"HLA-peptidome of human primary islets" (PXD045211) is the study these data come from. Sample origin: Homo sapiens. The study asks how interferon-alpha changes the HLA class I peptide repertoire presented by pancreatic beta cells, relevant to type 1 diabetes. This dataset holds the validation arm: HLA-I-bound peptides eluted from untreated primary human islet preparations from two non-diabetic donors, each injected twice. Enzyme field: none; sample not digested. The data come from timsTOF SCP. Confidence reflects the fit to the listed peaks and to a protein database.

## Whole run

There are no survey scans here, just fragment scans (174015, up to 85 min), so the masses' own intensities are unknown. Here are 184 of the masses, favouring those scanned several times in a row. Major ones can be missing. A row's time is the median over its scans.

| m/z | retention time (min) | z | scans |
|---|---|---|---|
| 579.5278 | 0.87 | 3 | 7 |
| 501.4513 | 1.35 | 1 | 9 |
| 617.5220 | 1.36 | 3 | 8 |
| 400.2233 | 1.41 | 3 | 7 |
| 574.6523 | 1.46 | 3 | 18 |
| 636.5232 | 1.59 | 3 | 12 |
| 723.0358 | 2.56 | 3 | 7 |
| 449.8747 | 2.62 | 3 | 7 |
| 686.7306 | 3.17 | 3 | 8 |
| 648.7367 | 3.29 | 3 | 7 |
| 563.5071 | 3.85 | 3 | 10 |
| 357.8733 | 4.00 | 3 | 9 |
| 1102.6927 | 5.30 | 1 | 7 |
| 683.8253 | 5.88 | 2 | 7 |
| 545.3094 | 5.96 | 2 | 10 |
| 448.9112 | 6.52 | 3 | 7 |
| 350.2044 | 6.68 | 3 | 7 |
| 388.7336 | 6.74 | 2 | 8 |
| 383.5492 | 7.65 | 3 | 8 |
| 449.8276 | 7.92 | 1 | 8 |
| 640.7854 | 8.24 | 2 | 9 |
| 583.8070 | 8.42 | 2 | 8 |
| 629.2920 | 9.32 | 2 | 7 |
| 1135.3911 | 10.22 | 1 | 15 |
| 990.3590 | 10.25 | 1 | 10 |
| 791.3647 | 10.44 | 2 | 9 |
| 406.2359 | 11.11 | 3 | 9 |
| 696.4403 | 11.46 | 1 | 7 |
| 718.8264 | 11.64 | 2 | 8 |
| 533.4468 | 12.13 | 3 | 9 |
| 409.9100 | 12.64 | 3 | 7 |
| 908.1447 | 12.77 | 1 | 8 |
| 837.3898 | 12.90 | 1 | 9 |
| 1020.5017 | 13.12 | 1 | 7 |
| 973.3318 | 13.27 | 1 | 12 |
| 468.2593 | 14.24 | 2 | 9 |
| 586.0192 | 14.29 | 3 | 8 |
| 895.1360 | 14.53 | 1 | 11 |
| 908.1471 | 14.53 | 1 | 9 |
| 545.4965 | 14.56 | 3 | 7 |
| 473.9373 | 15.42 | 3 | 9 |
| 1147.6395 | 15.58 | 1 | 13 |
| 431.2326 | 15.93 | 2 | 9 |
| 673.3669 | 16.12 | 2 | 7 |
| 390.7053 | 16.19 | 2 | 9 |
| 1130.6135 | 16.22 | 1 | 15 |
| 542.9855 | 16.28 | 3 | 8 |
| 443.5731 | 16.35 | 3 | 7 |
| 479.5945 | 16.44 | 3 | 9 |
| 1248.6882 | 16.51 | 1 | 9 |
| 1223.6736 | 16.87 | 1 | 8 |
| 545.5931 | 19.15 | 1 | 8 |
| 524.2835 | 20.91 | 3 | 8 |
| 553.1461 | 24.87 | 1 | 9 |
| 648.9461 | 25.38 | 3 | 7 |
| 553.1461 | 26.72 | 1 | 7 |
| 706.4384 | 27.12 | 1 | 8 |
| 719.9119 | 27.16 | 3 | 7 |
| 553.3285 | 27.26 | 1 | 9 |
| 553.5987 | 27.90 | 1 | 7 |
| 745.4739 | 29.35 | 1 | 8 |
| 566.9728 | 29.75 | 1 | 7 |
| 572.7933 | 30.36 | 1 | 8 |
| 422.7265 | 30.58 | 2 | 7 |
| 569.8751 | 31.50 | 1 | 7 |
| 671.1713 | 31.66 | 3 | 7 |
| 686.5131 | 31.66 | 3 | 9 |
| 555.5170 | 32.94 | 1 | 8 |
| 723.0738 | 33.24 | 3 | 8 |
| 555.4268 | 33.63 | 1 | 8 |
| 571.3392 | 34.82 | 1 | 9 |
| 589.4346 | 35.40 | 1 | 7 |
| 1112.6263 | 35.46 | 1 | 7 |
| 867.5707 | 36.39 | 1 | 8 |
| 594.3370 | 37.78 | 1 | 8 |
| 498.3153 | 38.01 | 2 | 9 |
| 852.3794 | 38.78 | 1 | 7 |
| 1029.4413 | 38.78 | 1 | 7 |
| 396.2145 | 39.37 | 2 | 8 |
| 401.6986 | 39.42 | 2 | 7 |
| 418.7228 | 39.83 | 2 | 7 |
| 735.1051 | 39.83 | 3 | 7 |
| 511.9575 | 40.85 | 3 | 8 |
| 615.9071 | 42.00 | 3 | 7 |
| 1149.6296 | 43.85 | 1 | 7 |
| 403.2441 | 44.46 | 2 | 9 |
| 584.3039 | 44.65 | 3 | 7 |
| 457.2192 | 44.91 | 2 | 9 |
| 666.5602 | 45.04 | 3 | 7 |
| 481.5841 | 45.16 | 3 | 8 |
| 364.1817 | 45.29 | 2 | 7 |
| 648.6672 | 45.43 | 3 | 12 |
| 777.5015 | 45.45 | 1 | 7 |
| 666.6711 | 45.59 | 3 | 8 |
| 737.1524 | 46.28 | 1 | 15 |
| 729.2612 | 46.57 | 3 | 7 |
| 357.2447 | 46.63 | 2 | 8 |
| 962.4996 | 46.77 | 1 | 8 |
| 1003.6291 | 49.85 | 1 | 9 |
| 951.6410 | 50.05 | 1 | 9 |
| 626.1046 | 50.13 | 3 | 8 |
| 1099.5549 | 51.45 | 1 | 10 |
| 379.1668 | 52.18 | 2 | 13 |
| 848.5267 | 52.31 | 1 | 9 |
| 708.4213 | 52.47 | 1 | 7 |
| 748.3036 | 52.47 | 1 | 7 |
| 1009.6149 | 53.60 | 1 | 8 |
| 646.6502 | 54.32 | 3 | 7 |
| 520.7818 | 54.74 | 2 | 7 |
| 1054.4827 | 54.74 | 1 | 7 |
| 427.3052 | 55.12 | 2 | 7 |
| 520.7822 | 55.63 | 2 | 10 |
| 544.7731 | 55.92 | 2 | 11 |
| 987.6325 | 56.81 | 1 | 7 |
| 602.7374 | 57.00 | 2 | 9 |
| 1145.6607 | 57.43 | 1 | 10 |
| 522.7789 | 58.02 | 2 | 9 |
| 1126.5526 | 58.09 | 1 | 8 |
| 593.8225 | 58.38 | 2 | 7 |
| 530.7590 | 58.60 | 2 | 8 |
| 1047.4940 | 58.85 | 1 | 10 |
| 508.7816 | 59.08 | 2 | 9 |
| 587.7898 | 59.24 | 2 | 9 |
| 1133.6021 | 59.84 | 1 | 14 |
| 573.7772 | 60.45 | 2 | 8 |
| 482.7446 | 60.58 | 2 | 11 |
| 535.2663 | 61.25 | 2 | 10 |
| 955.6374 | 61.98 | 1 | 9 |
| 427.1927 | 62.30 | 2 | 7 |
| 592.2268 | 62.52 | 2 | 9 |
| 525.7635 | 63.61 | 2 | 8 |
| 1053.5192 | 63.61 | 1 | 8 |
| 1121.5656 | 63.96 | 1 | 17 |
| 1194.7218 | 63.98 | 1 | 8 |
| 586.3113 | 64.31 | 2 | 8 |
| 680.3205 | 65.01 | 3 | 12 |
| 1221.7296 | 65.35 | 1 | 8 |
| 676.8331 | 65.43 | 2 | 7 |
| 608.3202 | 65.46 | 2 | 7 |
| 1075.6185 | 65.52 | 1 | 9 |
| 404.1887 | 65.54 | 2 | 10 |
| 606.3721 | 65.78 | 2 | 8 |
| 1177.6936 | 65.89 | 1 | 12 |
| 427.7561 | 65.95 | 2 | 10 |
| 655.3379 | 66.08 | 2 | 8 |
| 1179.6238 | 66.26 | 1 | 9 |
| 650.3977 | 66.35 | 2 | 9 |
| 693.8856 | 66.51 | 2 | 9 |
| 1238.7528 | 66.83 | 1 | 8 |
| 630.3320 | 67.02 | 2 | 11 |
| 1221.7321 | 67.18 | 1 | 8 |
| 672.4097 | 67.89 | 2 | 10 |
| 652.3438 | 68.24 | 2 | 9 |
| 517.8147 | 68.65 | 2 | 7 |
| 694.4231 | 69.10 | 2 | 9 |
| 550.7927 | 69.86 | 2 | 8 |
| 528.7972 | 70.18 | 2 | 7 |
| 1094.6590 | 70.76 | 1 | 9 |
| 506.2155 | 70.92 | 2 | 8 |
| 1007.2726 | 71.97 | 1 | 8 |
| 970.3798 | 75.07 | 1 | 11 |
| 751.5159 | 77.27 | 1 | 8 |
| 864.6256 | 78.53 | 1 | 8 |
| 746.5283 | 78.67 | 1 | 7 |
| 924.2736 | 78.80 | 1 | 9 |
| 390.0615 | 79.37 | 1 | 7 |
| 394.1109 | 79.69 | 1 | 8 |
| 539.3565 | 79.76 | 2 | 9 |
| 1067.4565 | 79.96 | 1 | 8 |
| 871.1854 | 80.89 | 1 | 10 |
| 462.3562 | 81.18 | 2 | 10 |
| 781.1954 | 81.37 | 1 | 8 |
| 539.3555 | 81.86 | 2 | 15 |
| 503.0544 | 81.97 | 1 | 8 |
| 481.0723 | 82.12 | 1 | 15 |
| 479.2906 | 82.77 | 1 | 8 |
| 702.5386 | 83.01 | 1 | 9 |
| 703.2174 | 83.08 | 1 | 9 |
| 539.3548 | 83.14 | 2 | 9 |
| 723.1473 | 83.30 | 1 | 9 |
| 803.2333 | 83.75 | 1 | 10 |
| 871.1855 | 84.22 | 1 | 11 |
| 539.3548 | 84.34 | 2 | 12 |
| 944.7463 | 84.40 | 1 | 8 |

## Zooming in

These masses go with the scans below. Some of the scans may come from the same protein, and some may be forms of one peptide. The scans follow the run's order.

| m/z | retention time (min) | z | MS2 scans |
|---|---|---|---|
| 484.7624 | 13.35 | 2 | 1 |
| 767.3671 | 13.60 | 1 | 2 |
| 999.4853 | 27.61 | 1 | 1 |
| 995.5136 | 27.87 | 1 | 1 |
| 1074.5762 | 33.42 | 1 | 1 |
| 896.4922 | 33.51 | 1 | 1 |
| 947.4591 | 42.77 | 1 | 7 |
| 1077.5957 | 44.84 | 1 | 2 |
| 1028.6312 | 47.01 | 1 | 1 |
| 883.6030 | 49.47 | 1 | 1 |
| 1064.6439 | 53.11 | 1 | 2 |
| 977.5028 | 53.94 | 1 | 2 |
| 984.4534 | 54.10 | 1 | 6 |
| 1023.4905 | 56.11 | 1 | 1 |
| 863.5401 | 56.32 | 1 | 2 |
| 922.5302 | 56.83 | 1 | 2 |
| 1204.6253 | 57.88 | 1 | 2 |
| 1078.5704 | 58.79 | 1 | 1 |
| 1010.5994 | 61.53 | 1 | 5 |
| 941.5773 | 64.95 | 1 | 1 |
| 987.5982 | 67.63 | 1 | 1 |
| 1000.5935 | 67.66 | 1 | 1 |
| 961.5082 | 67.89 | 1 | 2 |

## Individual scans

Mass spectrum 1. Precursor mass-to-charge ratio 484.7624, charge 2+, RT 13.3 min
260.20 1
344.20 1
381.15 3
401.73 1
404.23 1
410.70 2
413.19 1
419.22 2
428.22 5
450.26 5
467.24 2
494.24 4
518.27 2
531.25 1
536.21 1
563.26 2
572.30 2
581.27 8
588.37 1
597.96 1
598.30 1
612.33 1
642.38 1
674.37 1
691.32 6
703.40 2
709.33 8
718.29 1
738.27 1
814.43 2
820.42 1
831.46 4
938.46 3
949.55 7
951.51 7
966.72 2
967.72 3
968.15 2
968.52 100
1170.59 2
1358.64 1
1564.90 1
Candidates:
1. HQDLSQKI: 99%
Fragment annotation:
260.20: y2
344.20: int SQK
381.15: b3
410.70: b7-NH3++
419.22: b7++
494.24: b4
563.26: b5-H2O
581.27: b5
588.37: y5
691.32: b6-H2O
703.40: y6
709.33: b6
814.43: y7-NH3
831.46: y7
968.52: p

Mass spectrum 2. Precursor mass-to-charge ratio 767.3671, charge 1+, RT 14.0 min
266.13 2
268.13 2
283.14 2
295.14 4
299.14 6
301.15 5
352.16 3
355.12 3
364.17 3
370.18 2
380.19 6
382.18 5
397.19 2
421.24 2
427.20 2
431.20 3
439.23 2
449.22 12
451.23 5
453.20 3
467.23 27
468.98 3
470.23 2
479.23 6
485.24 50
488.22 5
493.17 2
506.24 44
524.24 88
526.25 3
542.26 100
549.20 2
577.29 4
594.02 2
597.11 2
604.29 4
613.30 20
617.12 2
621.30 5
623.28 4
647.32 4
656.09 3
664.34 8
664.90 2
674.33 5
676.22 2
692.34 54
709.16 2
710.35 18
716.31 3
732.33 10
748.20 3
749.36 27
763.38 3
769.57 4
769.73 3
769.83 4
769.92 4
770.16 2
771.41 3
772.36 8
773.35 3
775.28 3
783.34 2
Candidates:
1. GPAGPSGPAG: 99%
Fragment annotation:
283.14: b4
299.14: int GPSG
301.15: y4
370.18: y5-H2O
380.19: b5
439.23: a6
449.22: b6-H2O
467.23: b6
485.24: y6
506.24: b7-H2O
524.24: b7
542.26: y7
613.30: y8
621.30: b8
664.34: a9
674.33: b9-H2O
692.34: b9
710.35: y9
749.36: p-H2O

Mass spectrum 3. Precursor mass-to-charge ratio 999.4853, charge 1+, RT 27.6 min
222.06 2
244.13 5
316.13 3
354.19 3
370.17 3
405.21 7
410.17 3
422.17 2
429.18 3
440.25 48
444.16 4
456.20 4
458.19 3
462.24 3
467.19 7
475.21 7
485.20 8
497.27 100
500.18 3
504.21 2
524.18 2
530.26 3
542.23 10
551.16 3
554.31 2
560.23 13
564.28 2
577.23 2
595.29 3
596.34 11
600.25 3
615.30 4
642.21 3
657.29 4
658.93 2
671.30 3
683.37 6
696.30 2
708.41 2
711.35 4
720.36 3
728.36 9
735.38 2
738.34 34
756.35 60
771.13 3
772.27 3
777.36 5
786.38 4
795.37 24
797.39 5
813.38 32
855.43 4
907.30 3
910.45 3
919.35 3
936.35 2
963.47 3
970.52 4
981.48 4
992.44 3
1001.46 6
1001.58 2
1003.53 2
Candidates:
1. GSDGSVGPVGPA: 99%
Fragment annotation:
244.13: y3
440.25: y5
485.20: b6-H2O
497.27: y6
542.23: b7-H2O
560.23: b7
596.34: y7
657.29: b8
683.37: y8
728.36: a9
738.34: b9-H2O
756.35: b9
795.37: b10-H2O
813.38: b10
855.43: y10
981.48: p-H2O

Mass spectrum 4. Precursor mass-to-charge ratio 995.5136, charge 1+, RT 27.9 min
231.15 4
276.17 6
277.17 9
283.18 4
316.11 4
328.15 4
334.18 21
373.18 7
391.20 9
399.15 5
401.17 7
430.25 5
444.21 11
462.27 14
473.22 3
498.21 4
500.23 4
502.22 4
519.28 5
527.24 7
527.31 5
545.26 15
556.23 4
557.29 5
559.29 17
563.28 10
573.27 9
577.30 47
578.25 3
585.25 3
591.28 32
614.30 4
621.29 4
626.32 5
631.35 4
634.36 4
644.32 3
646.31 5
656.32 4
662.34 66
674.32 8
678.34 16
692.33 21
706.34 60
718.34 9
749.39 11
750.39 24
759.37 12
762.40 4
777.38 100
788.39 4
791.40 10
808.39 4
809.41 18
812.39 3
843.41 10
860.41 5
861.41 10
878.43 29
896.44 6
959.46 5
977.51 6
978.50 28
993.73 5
Candidates:
1. SVFKDEATV: 99%
Fragment annotation:
276.17: int FK
316.11: int DEA
334.18: b3
373.18: int KDE
391.20: int FKD
444.21: int KDEA
462.27: b4
559.29: b5-H2O
577.30: b5
644.32: y6-H2O
662.34: y6
678.34: a6
706.34: b6
749.39: a7
759.37: b7-H2O
777.38: b7
791.40: y7-H2O
809.41: y7
860.41: b8-H2O
878.43: b8

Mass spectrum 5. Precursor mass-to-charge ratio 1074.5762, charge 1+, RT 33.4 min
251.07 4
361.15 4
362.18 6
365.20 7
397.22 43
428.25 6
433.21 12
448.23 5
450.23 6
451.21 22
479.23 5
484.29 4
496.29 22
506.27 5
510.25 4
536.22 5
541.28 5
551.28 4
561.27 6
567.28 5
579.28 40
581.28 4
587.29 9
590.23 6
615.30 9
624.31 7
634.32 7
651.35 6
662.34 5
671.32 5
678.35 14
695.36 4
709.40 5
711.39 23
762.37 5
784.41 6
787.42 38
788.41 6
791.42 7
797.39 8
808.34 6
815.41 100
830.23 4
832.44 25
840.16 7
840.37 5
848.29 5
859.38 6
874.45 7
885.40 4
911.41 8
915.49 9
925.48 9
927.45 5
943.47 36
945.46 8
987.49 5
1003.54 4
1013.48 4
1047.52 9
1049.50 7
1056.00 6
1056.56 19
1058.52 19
Candidates:
1. SLYSQVHQI: 99%
Fragment annotation:
365.20: int QVH
397.22: y3
433.21: b4-H2O
496.29: y4
551.28: a5
561.27: b5-H2O
579.28: b5
678.35: b6
711.39: y6
787.42: a7
788.41: a7 M+1
797.39: b7-H2O
815.41: b7
874.45: y7
943.47: b8
1056.56: p-H2O

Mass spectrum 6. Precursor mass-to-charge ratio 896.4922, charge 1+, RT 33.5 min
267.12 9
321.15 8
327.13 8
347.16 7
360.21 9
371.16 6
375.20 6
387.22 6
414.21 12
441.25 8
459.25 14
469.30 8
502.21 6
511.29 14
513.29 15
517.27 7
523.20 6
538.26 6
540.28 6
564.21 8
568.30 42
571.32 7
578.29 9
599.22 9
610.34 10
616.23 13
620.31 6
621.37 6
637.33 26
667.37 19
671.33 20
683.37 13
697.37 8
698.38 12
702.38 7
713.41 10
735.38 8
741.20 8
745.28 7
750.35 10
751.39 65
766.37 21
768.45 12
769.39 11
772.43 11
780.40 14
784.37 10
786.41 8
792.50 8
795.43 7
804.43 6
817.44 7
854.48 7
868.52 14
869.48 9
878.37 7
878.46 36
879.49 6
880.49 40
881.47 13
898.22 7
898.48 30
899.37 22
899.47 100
Candidates:
1. TQVGPGPQI: 95%
Fragment annotation:
511.29: y5
540.28: b6
568.30: y6
620.31: b7-NH3
637.33: b7
667.37: y7
795.43: y8
878.46: p-H2O

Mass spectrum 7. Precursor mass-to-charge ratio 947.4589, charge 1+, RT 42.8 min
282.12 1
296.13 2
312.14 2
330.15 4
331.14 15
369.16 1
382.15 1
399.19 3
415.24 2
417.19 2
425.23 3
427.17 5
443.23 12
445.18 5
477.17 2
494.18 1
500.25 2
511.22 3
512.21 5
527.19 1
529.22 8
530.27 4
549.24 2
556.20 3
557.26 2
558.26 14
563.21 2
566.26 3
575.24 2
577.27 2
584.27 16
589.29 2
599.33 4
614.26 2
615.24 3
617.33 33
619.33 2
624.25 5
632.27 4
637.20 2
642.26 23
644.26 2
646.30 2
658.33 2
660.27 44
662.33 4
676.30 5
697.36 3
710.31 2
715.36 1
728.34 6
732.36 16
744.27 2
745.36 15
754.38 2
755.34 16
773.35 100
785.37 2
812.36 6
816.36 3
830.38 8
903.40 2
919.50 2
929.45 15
Candidates:
1. SQDPTMIGV: 99%
Fragment annotation:
312.14: int PTM-H2O
330.15: int PTM
443.23: int PTMI
445.18: int DPTM
500.25: int PTMIG
511.22: b5-H2O
529.22: b5
599.33: y6-H2O
617.33: y6
632.27: a6
642.26: b6-H2O
660.27: b6
732.36: y7
745.36: a7
755.34: b7-H2O
773.35: b7
812.36: b8-H2O
830.38: b8
929.45: p-H2O

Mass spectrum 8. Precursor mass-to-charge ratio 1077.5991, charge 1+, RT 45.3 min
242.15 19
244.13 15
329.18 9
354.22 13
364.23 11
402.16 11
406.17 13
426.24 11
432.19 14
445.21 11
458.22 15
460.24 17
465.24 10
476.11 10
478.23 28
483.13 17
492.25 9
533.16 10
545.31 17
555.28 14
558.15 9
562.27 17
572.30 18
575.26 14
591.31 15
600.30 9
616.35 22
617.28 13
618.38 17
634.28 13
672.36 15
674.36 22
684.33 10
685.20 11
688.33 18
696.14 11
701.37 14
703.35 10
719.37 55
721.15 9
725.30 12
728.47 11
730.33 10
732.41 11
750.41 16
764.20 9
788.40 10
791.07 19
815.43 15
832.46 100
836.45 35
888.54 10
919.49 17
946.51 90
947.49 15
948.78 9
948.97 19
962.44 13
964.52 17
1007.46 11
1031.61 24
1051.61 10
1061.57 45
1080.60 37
Candidates:
1. IQSDKFLNL: 99%
Fragment annotation:
242.15: b2
329.18: b3
478.23: int SDKF
555.28: b5-NH3
572.30: b5
701.37: b6-H2O
719.37: b6
732.41: y6-NH3
815.43: b7-NH3
832.46: b7
836.45: y7
946.51: b8
947.49: y8-NH3
964.52: y8

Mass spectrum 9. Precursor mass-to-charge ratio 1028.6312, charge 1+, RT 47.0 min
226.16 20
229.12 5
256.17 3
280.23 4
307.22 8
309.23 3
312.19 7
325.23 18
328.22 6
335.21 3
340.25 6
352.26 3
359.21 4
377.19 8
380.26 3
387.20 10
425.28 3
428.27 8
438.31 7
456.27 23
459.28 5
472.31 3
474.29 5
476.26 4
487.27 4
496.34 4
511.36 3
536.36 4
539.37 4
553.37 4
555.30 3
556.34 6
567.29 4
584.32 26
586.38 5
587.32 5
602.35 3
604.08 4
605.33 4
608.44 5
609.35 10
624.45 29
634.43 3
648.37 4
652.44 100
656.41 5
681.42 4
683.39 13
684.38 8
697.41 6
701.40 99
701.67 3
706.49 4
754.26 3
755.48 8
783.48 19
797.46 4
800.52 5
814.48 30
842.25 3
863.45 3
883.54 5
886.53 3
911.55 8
Candidates:
1. TILPKVMQV: 99%
Fragment annotation:
226.16: int PK
325.23: int PKV
328.22: b3
359.21: int KVM
377.19: y3
425.28: b4
438.31: int LPKV
456.27: int PKVM
476.26: y4
487.27: int KVMQ
553.37: b5
584.32: int PKVMQ
587.32: y5-NH3
624.45: a6
634.43: b6-H2O
652.44: b6
684.38: y6-NH3
701.40: y6
755.48: a7
783.48: b7
797.46: y7-NH3
814.48: y7
883.54: a8
911.55: b8

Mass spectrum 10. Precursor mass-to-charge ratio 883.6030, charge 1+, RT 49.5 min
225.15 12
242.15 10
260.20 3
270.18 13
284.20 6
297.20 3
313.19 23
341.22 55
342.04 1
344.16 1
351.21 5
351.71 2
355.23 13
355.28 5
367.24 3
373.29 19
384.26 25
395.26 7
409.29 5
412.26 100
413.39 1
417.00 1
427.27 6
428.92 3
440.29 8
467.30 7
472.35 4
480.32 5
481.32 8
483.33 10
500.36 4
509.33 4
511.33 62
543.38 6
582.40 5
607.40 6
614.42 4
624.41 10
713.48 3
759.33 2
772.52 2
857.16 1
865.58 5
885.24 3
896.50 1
Candidates:
1. AVVAAVLKL: 99%
Fragment annotation:
242.15: int VAA
260.20: y2
270.18: b3
284.20: int AVL
341.22: b4
355.23: int AAVL
373.29: y3
384.26: a5
412.26: b5
472.35: y4
483.33: a6
511.33: b6
543.38: y5
614.42: y6
624.41: b7
713.48: y7
865.58: p-H2O

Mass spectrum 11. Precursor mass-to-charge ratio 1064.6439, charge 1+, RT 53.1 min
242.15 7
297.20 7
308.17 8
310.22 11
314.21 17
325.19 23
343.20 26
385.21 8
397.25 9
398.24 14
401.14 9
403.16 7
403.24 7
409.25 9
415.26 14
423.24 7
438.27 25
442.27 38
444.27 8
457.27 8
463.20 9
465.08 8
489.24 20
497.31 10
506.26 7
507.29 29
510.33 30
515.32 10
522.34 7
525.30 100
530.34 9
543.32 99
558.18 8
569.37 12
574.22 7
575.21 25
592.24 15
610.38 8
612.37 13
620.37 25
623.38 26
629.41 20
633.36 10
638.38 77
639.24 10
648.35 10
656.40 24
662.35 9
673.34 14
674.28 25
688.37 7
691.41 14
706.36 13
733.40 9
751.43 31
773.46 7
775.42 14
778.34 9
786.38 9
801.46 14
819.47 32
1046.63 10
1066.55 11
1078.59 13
Candidates:
1. SLLQTLYKV: 99%
Fragment annotation:
242.15: int LQ
314.21: b3
343.20: int LQT
409.25: y3
442.27: b4
506.26: int QTLY
515.32: a5
522.34: y4
525.30: b5-H2O
543.32: b5
623.38: y5
638.38: b6-H2O
656.40: b6
751.43: y6
801.46: b7-H2O
819.47: b7
1046.63: p-H2O

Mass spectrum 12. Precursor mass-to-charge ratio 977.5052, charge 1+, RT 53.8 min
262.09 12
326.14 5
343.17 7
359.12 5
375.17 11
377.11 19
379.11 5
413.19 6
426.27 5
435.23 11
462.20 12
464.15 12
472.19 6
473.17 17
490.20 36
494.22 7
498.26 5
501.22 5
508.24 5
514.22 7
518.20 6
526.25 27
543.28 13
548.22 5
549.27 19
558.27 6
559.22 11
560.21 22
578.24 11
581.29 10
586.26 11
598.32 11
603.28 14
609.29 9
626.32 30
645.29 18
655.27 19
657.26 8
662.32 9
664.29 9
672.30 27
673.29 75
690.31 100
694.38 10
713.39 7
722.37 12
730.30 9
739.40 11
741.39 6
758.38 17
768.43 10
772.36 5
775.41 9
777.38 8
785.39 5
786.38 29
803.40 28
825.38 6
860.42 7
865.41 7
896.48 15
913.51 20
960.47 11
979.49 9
Candidates:
1. SLLDNM[Oxidation]IGV: 99%
Fragment annotation:
262.09: int NM[Oxidation]
343.17: int LDN
375.17: int NM[Oxidation]I
377.11: int DNM[Oxidation]
435.23: y4
490.20: int LDNM[Oxidation]
526.25: b5-NH3
543.28: b5
549.27: y5
626.32: b6-CH4SO
662.32: a6
664.29: y6
672.30: b6-H2O
673.29: b6-NH3
690.31: b6
713.39: y7-CH4SO
739.40: b7-CH4SO
775.41: a7
777.38: y7
785.39: b7-H2O
786.38: b7-NH3
803.40: b7
860.42: b8
913.51: p-CH4SO
960.47: p-NH3

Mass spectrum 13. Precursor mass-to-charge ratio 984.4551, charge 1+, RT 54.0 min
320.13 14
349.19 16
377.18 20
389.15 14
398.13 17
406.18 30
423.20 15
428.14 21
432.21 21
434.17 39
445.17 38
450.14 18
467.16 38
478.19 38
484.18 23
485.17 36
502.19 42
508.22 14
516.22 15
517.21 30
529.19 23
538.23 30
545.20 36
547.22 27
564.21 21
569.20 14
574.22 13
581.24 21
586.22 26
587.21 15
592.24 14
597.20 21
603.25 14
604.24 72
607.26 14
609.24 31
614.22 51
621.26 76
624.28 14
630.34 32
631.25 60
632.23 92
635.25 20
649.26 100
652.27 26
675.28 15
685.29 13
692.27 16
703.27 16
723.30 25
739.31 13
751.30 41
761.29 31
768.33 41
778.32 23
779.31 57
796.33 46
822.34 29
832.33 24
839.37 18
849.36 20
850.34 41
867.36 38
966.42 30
Candidates:
1. SQNDGFFAV: 95%
Fragment annotation:
320.13: int DGF
423.20: int GFFA
428.14: b4-NH3
434.17: int NDGF
445.17: b4
484.18: b5-H2O
485.17: b5-NH3
502.19: b5
621.26: a6
631.25: b6-H2O
632.23: b6-NH3
649.26: b6
768.33: a7
778.32: b7-H2O
779.31: b7-NH3
796.33: b7
839.37: a8
849.36: b8-H2O
850.34: b8-NH3
867.36: b8

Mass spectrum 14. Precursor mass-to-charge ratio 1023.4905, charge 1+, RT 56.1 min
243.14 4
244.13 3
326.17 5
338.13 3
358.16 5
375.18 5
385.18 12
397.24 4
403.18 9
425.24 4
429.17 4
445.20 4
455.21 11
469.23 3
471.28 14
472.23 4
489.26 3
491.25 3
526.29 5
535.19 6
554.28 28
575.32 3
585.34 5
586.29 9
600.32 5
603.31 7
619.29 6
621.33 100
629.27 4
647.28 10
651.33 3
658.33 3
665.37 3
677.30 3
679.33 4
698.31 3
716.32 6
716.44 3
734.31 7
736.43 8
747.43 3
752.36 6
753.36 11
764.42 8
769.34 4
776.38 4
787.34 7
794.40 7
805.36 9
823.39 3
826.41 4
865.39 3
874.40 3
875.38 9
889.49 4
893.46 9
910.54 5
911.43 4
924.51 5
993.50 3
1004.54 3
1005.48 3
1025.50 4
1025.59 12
Candidates:
1. SPSMPFSASL: 99%
Fragment annotation:
244.13: a3
403.18: b4
603.31: y6-H2O
619.29: a6
621.33: y6
629.27: b6-H2O
647.28: b6
716.32: b7-H2O
734.31: b7
752.36: y7
787.34: b8-H2O
805.36: b8
1005.48: p-H2O

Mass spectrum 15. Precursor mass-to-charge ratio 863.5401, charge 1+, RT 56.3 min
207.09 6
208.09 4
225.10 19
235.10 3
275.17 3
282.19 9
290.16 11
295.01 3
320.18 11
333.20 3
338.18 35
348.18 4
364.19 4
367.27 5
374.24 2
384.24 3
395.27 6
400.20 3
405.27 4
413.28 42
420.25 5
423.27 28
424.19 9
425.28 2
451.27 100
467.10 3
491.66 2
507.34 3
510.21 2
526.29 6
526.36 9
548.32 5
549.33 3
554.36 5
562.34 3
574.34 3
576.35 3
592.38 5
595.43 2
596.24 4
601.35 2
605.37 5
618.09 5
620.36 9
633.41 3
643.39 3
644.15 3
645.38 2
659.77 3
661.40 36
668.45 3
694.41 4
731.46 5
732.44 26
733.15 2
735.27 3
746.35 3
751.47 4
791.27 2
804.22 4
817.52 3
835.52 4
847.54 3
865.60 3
Candidates:
1. HSIIPLAL: 99%
Fragment annotation:
225.10: b2
282.19: int PLA
338.18: b3
395.27: y4-H2O
413.28: y4
423.27: a4
451.27: b4
526.36: y5
548.32: b5
633.41: a6
643.39: b6-H2O
661.40: b6
732.44: b7

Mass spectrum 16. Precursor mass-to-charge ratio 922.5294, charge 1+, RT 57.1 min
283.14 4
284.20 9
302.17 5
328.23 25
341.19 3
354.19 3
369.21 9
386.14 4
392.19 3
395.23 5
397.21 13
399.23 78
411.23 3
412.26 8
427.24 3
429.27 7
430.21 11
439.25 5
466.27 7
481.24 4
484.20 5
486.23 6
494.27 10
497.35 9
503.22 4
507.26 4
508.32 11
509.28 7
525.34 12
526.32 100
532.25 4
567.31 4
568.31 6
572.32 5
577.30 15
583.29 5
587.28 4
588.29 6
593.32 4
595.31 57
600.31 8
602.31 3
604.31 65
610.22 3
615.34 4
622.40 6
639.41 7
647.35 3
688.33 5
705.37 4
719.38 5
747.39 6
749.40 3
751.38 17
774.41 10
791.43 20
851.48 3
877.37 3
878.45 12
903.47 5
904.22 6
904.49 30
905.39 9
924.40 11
Candidates:
1. APDIPTPVL: 99%
Fragment annotation:
328.23: y3
369.21: a4
395.23: int PTPV
397.21: b4
429.27: y4
466.27: a5
494.27: b5
508.32: y5-H2O
526.32: y5
567.31: a6
577.30: b6-H2O
595.31: b6
639.41: y6
791.43: b8
851.48: y8
904.49: p-H2O

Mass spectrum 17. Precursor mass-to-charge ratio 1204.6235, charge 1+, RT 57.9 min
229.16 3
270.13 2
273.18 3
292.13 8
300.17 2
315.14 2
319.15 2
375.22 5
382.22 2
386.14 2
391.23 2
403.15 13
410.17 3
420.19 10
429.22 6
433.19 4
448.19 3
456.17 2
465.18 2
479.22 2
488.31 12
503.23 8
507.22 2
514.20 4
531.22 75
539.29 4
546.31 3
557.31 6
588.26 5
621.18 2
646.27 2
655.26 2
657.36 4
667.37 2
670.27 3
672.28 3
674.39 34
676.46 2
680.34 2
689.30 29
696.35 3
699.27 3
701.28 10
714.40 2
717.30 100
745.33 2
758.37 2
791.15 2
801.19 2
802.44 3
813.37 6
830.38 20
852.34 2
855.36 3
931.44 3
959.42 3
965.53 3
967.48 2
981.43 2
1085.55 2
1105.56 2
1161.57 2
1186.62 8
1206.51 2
Candidates:
1. [Gln->pyro-Glu]-QQYQWLEKV: 99%
Fragment annotation:
292.13: int QY
300.17: int WL
315.14: int QW
375.22: y3
403.15: b3
420.19: int QYQ
429.22: int WLE
488.31: y4
503.23: a4
514.20: b4-NH3
531.22: b4
557.31: int WLEK
657.36: y5-NH3
674.39: y5
689.30: a5
699.27: b5-H2O
717.30: b5
802.44: y6
813.37: b6-NH3
830.38: b6
931.44: a7
959.42: b7
965.53: y7
1186.62: p-H2O

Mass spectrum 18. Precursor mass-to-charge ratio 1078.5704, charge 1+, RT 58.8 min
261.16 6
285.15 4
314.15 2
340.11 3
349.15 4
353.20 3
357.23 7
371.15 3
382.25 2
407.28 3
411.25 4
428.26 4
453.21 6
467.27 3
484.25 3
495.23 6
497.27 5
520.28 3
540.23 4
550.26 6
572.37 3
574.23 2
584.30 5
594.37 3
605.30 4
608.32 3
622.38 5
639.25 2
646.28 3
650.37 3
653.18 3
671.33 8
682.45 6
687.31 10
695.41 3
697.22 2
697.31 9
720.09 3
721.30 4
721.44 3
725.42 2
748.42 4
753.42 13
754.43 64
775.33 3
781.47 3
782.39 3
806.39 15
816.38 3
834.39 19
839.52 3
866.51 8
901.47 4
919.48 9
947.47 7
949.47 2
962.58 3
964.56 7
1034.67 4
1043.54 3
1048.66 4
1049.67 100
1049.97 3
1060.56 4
Candidates:
1. FLFSSDHLI: 99%
Fragment annotation:
261.16: b2
382.25: y3
497.27: y4
584.30: y5
671.33: y6
697.31: b6
806.39: a7
816.38: b7-H2O
834.39: b7
919.48: a8
947.47: b8
1060.56: p-H2O

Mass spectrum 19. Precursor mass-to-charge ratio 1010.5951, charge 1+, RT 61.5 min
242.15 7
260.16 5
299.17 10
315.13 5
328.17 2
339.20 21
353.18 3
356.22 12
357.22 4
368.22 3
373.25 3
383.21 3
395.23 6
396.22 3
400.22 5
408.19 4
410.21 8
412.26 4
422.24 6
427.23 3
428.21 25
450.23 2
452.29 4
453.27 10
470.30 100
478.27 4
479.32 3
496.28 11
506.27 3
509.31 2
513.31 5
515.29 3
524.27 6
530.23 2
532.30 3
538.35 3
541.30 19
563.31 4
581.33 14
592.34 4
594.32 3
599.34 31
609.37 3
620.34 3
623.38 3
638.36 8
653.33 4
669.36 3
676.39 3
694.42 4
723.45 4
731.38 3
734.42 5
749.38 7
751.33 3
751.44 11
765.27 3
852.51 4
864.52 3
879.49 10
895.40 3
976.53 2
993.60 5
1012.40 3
Candidates:
1. GQLIEPLQI: 99%
Fragment annotation:
242.15: y2-H2O
260.16: y2
299.17: b3
339.20: int PLQ
356.22: int LIE
373.25: y3
395.23: b4-NH3
412.26: b4
452.29: y4-H2O
453.27: y4-NH3
470.30: y4
513.31: a5
524.27: b5-NH3
541.30: b5
581.33: y5-H2O
599.34: y5
620.34: b6-H2O
638.36: b6
694.42: y6-H2O
723.45: a7
734.42: b7-NH3
751.44: b7
879.49: b8

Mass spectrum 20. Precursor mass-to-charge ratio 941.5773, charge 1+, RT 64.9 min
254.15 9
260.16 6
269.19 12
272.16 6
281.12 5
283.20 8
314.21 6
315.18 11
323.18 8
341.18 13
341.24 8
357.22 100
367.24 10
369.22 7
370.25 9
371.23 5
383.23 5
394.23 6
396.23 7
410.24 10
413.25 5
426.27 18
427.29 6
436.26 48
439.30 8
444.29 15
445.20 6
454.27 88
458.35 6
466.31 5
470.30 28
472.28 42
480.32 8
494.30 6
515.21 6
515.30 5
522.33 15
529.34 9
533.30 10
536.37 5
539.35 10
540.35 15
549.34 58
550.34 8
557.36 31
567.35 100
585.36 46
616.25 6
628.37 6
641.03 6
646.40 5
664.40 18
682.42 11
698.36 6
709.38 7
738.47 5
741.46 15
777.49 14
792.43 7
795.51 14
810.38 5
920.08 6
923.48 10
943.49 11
Candidates:
1. SLLGTLPIGA: 99%
Fragment annotation:
254.15: int LGT-H2O
260.16: y3
272.16: int LGT
314.21: b3
357.22: y4
371.23: b4
444.29: a5
454.27: b5-H2O
470.30: y5
472.28: b5
557.36: a6
567.35: b6-H2O
585.36: b6
628.37: y7
664.40: b7-H2O
682.42: b7
741.46: y8
777.49: b8-H2O
795.51: b8

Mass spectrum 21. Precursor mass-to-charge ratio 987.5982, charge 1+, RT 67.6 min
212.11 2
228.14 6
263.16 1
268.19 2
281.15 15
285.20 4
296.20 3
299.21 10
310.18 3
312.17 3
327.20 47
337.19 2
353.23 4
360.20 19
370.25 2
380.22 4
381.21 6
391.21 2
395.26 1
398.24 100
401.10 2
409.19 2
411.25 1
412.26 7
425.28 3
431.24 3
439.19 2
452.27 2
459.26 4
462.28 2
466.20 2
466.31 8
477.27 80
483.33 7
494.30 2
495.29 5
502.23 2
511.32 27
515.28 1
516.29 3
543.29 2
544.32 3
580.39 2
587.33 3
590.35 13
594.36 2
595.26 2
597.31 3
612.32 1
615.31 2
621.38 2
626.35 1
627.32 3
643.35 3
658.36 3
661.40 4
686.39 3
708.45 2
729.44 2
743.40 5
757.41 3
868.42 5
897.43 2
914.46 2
Candidates:
1. NLVAIPVYV: 99%
Fragment annotation:
228.14: b2
281.15: y2
299.21: a3
327.20: b3
360.20: int PVY
370.25: a4
380.22: y3
381.21: b4-NH3
398.24: b4
459.26: y4-H2O
477.27: y4
483.33: a5
494.30: b5-NH3
511.32: b5
590.35: y5
661.40: y6

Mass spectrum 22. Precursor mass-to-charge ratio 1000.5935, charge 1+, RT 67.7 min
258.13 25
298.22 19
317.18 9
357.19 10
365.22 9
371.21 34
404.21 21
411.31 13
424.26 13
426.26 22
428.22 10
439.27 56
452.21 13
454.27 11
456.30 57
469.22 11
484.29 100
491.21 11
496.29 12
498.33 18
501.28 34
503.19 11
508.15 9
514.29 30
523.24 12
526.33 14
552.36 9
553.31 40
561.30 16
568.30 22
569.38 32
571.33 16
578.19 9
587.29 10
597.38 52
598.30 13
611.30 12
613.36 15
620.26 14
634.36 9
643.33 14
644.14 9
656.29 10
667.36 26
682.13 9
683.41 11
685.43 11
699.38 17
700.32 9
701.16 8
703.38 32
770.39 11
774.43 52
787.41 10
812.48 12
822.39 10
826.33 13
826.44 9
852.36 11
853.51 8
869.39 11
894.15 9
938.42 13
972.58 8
Candidates:
1. ILAWISQGL: 95%
Fragment annotation:
298.22: b3
317.18: y3
371.21: int LAW
404.21: y4
456.30: a4
484.29: b4
569.38: a5
597.38: b5
703.38: y6
774.43: y7
812.48: b7

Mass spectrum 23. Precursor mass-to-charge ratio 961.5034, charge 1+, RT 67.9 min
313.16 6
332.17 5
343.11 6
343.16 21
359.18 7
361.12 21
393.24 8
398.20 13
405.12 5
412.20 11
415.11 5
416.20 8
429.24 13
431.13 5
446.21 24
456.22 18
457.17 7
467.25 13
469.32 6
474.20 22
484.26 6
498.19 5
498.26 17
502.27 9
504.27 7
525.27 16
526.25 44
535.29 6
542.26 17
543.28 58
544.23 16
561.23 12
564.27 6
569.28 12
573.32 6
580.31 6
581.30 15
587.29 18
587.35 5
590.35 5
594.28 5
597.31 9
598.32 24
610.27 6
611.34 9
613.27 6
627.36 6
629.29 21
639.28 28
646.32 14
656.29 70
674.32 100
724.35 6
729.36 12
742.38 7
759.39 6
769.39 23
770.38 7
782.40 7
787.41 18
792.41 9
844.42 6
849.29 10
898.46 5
Relative to scan 12, the neutral mass is about 16.00 Da lighter. Shared peaks include scan 12's b5. Moved by the same mass: scan 12's b6 to 674.32, b7 to 787.41, b8 to 844.42.
Candidates:
1. SLLDNMIGV: 99%
Fragment annotation:
343.16: int LDN
359.18: int NMI
361.12: int DNM
416.20: int NMIG
429.24: b4
474.20: int LDNM
525.27: b5-H2O
526.25: b5-NH3
543.28: b5
646.32: a6
674.32: b6
769.39: b7-H2O
770.38: b7-NH3
787.41: b7
844.42: b8

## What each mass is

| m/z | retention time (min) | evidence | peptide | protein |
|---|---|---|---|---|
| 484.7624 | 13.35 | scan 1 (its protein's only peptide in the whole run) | HQDLSQKI | PRPS1 (or a close relative) (rests on one peptide) |
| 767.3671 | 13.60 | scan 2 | GPAGPSGPAG | COL1A2 |
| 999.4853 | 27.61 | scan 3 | GSDGSVGPVGPA | COL1A2 |
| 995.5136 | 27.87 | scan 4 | SVFKDEATV | RANGAP1 |
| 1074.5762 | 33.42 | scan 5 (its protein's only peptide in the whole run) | SLYSQVHQI | MED12 (rests on one peptide) |
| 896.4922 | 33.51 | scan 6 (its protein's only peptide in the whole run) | TQVGPGPQI | MVD (rests on one peptide) |
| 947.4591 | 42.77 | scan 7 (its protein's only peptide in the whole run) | SQDPTMIGV | PSMD5 (rests on one peptide) |
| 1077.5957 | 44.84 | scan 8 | IQSDKFLNL | SLC41A2 |
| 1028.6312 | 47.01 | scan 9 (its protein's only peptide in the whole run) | TILPKVMQV | MFAP1 (rests on one peptide) |
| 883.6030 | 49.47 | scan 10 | AVVAAVLKL | MYO1B |
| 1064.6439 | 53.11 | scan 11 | SLLQTLYKV | RANGAP1 |
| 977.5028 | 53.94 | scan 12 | SLLDNM[Oxidation]IGV | MYO1B |
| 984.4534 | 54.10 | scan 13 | SQNDGFFAV | MYO1B |
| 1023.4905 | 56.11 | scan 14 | SPSMPFSASL | ZC3H7A |
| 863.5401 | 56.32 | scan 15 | HSIIPLAL | TNS1 |
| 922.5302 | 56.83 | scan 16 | APDIPTPVL | BLTP2 |
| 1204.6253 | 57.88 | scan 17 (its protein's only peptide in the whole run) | [Gln->pyro-Glu]-QQYQWLEKV | PSMG1 (rests on one peptide) |
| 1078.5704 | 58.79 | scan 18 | FLFSSDHLI | MYO1B |
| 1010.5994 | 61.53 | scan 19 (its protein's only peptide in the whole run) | GQLIEPLQI | MAP2K5 (rests on one peptide) |
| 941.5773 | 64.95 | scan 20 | SLLGTLPIGA | ZC3H7A |
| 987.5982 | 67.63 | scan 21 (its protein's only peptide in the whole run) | NLVAIPVYV | AP3M1 (or a close relative) (rests on one peptide) |
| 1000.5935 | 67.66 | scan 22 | ILAWISQGL | SLC41A2 |
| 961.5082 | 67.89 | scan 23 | SLLDNMIGV | MYO1B |

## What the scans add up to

- Scans 2 and 3: 2 peptides of Collagen alpha-2(I) chain (COL1A2, P08123). These scans cover residues 235-246 and 1054-1063 of its 1366 residues.
- Scans 4 and 11: 2 peptides of Ran GTPase-activating protein 1 (RANGAP1, P46060). These scans cover residues 478-486 and 579-587 of its 587 residues.
- Scans 8 and 22: 2 peptides of Solute carrier family 41 member 2 (SLC41A2, Q96JW4). These scans cover residues 33-41 and 330-338 of its 573 residues.
- Scans 10, 12, 13, 18 and 23: 4 peptides of Unconventional myosin-Ib (MYO1B, O43795). These scans cover residues 9-17, 273-281, 1041-1049 and 1063-1071 of its 1136 residues.
- Scans 14 and 20: 2 peptides of Zinc finger CCCH domain-containing protein 7A (ZC3H7A, Q8IWR0). These scans cover residues 316-333 of its 971 residues.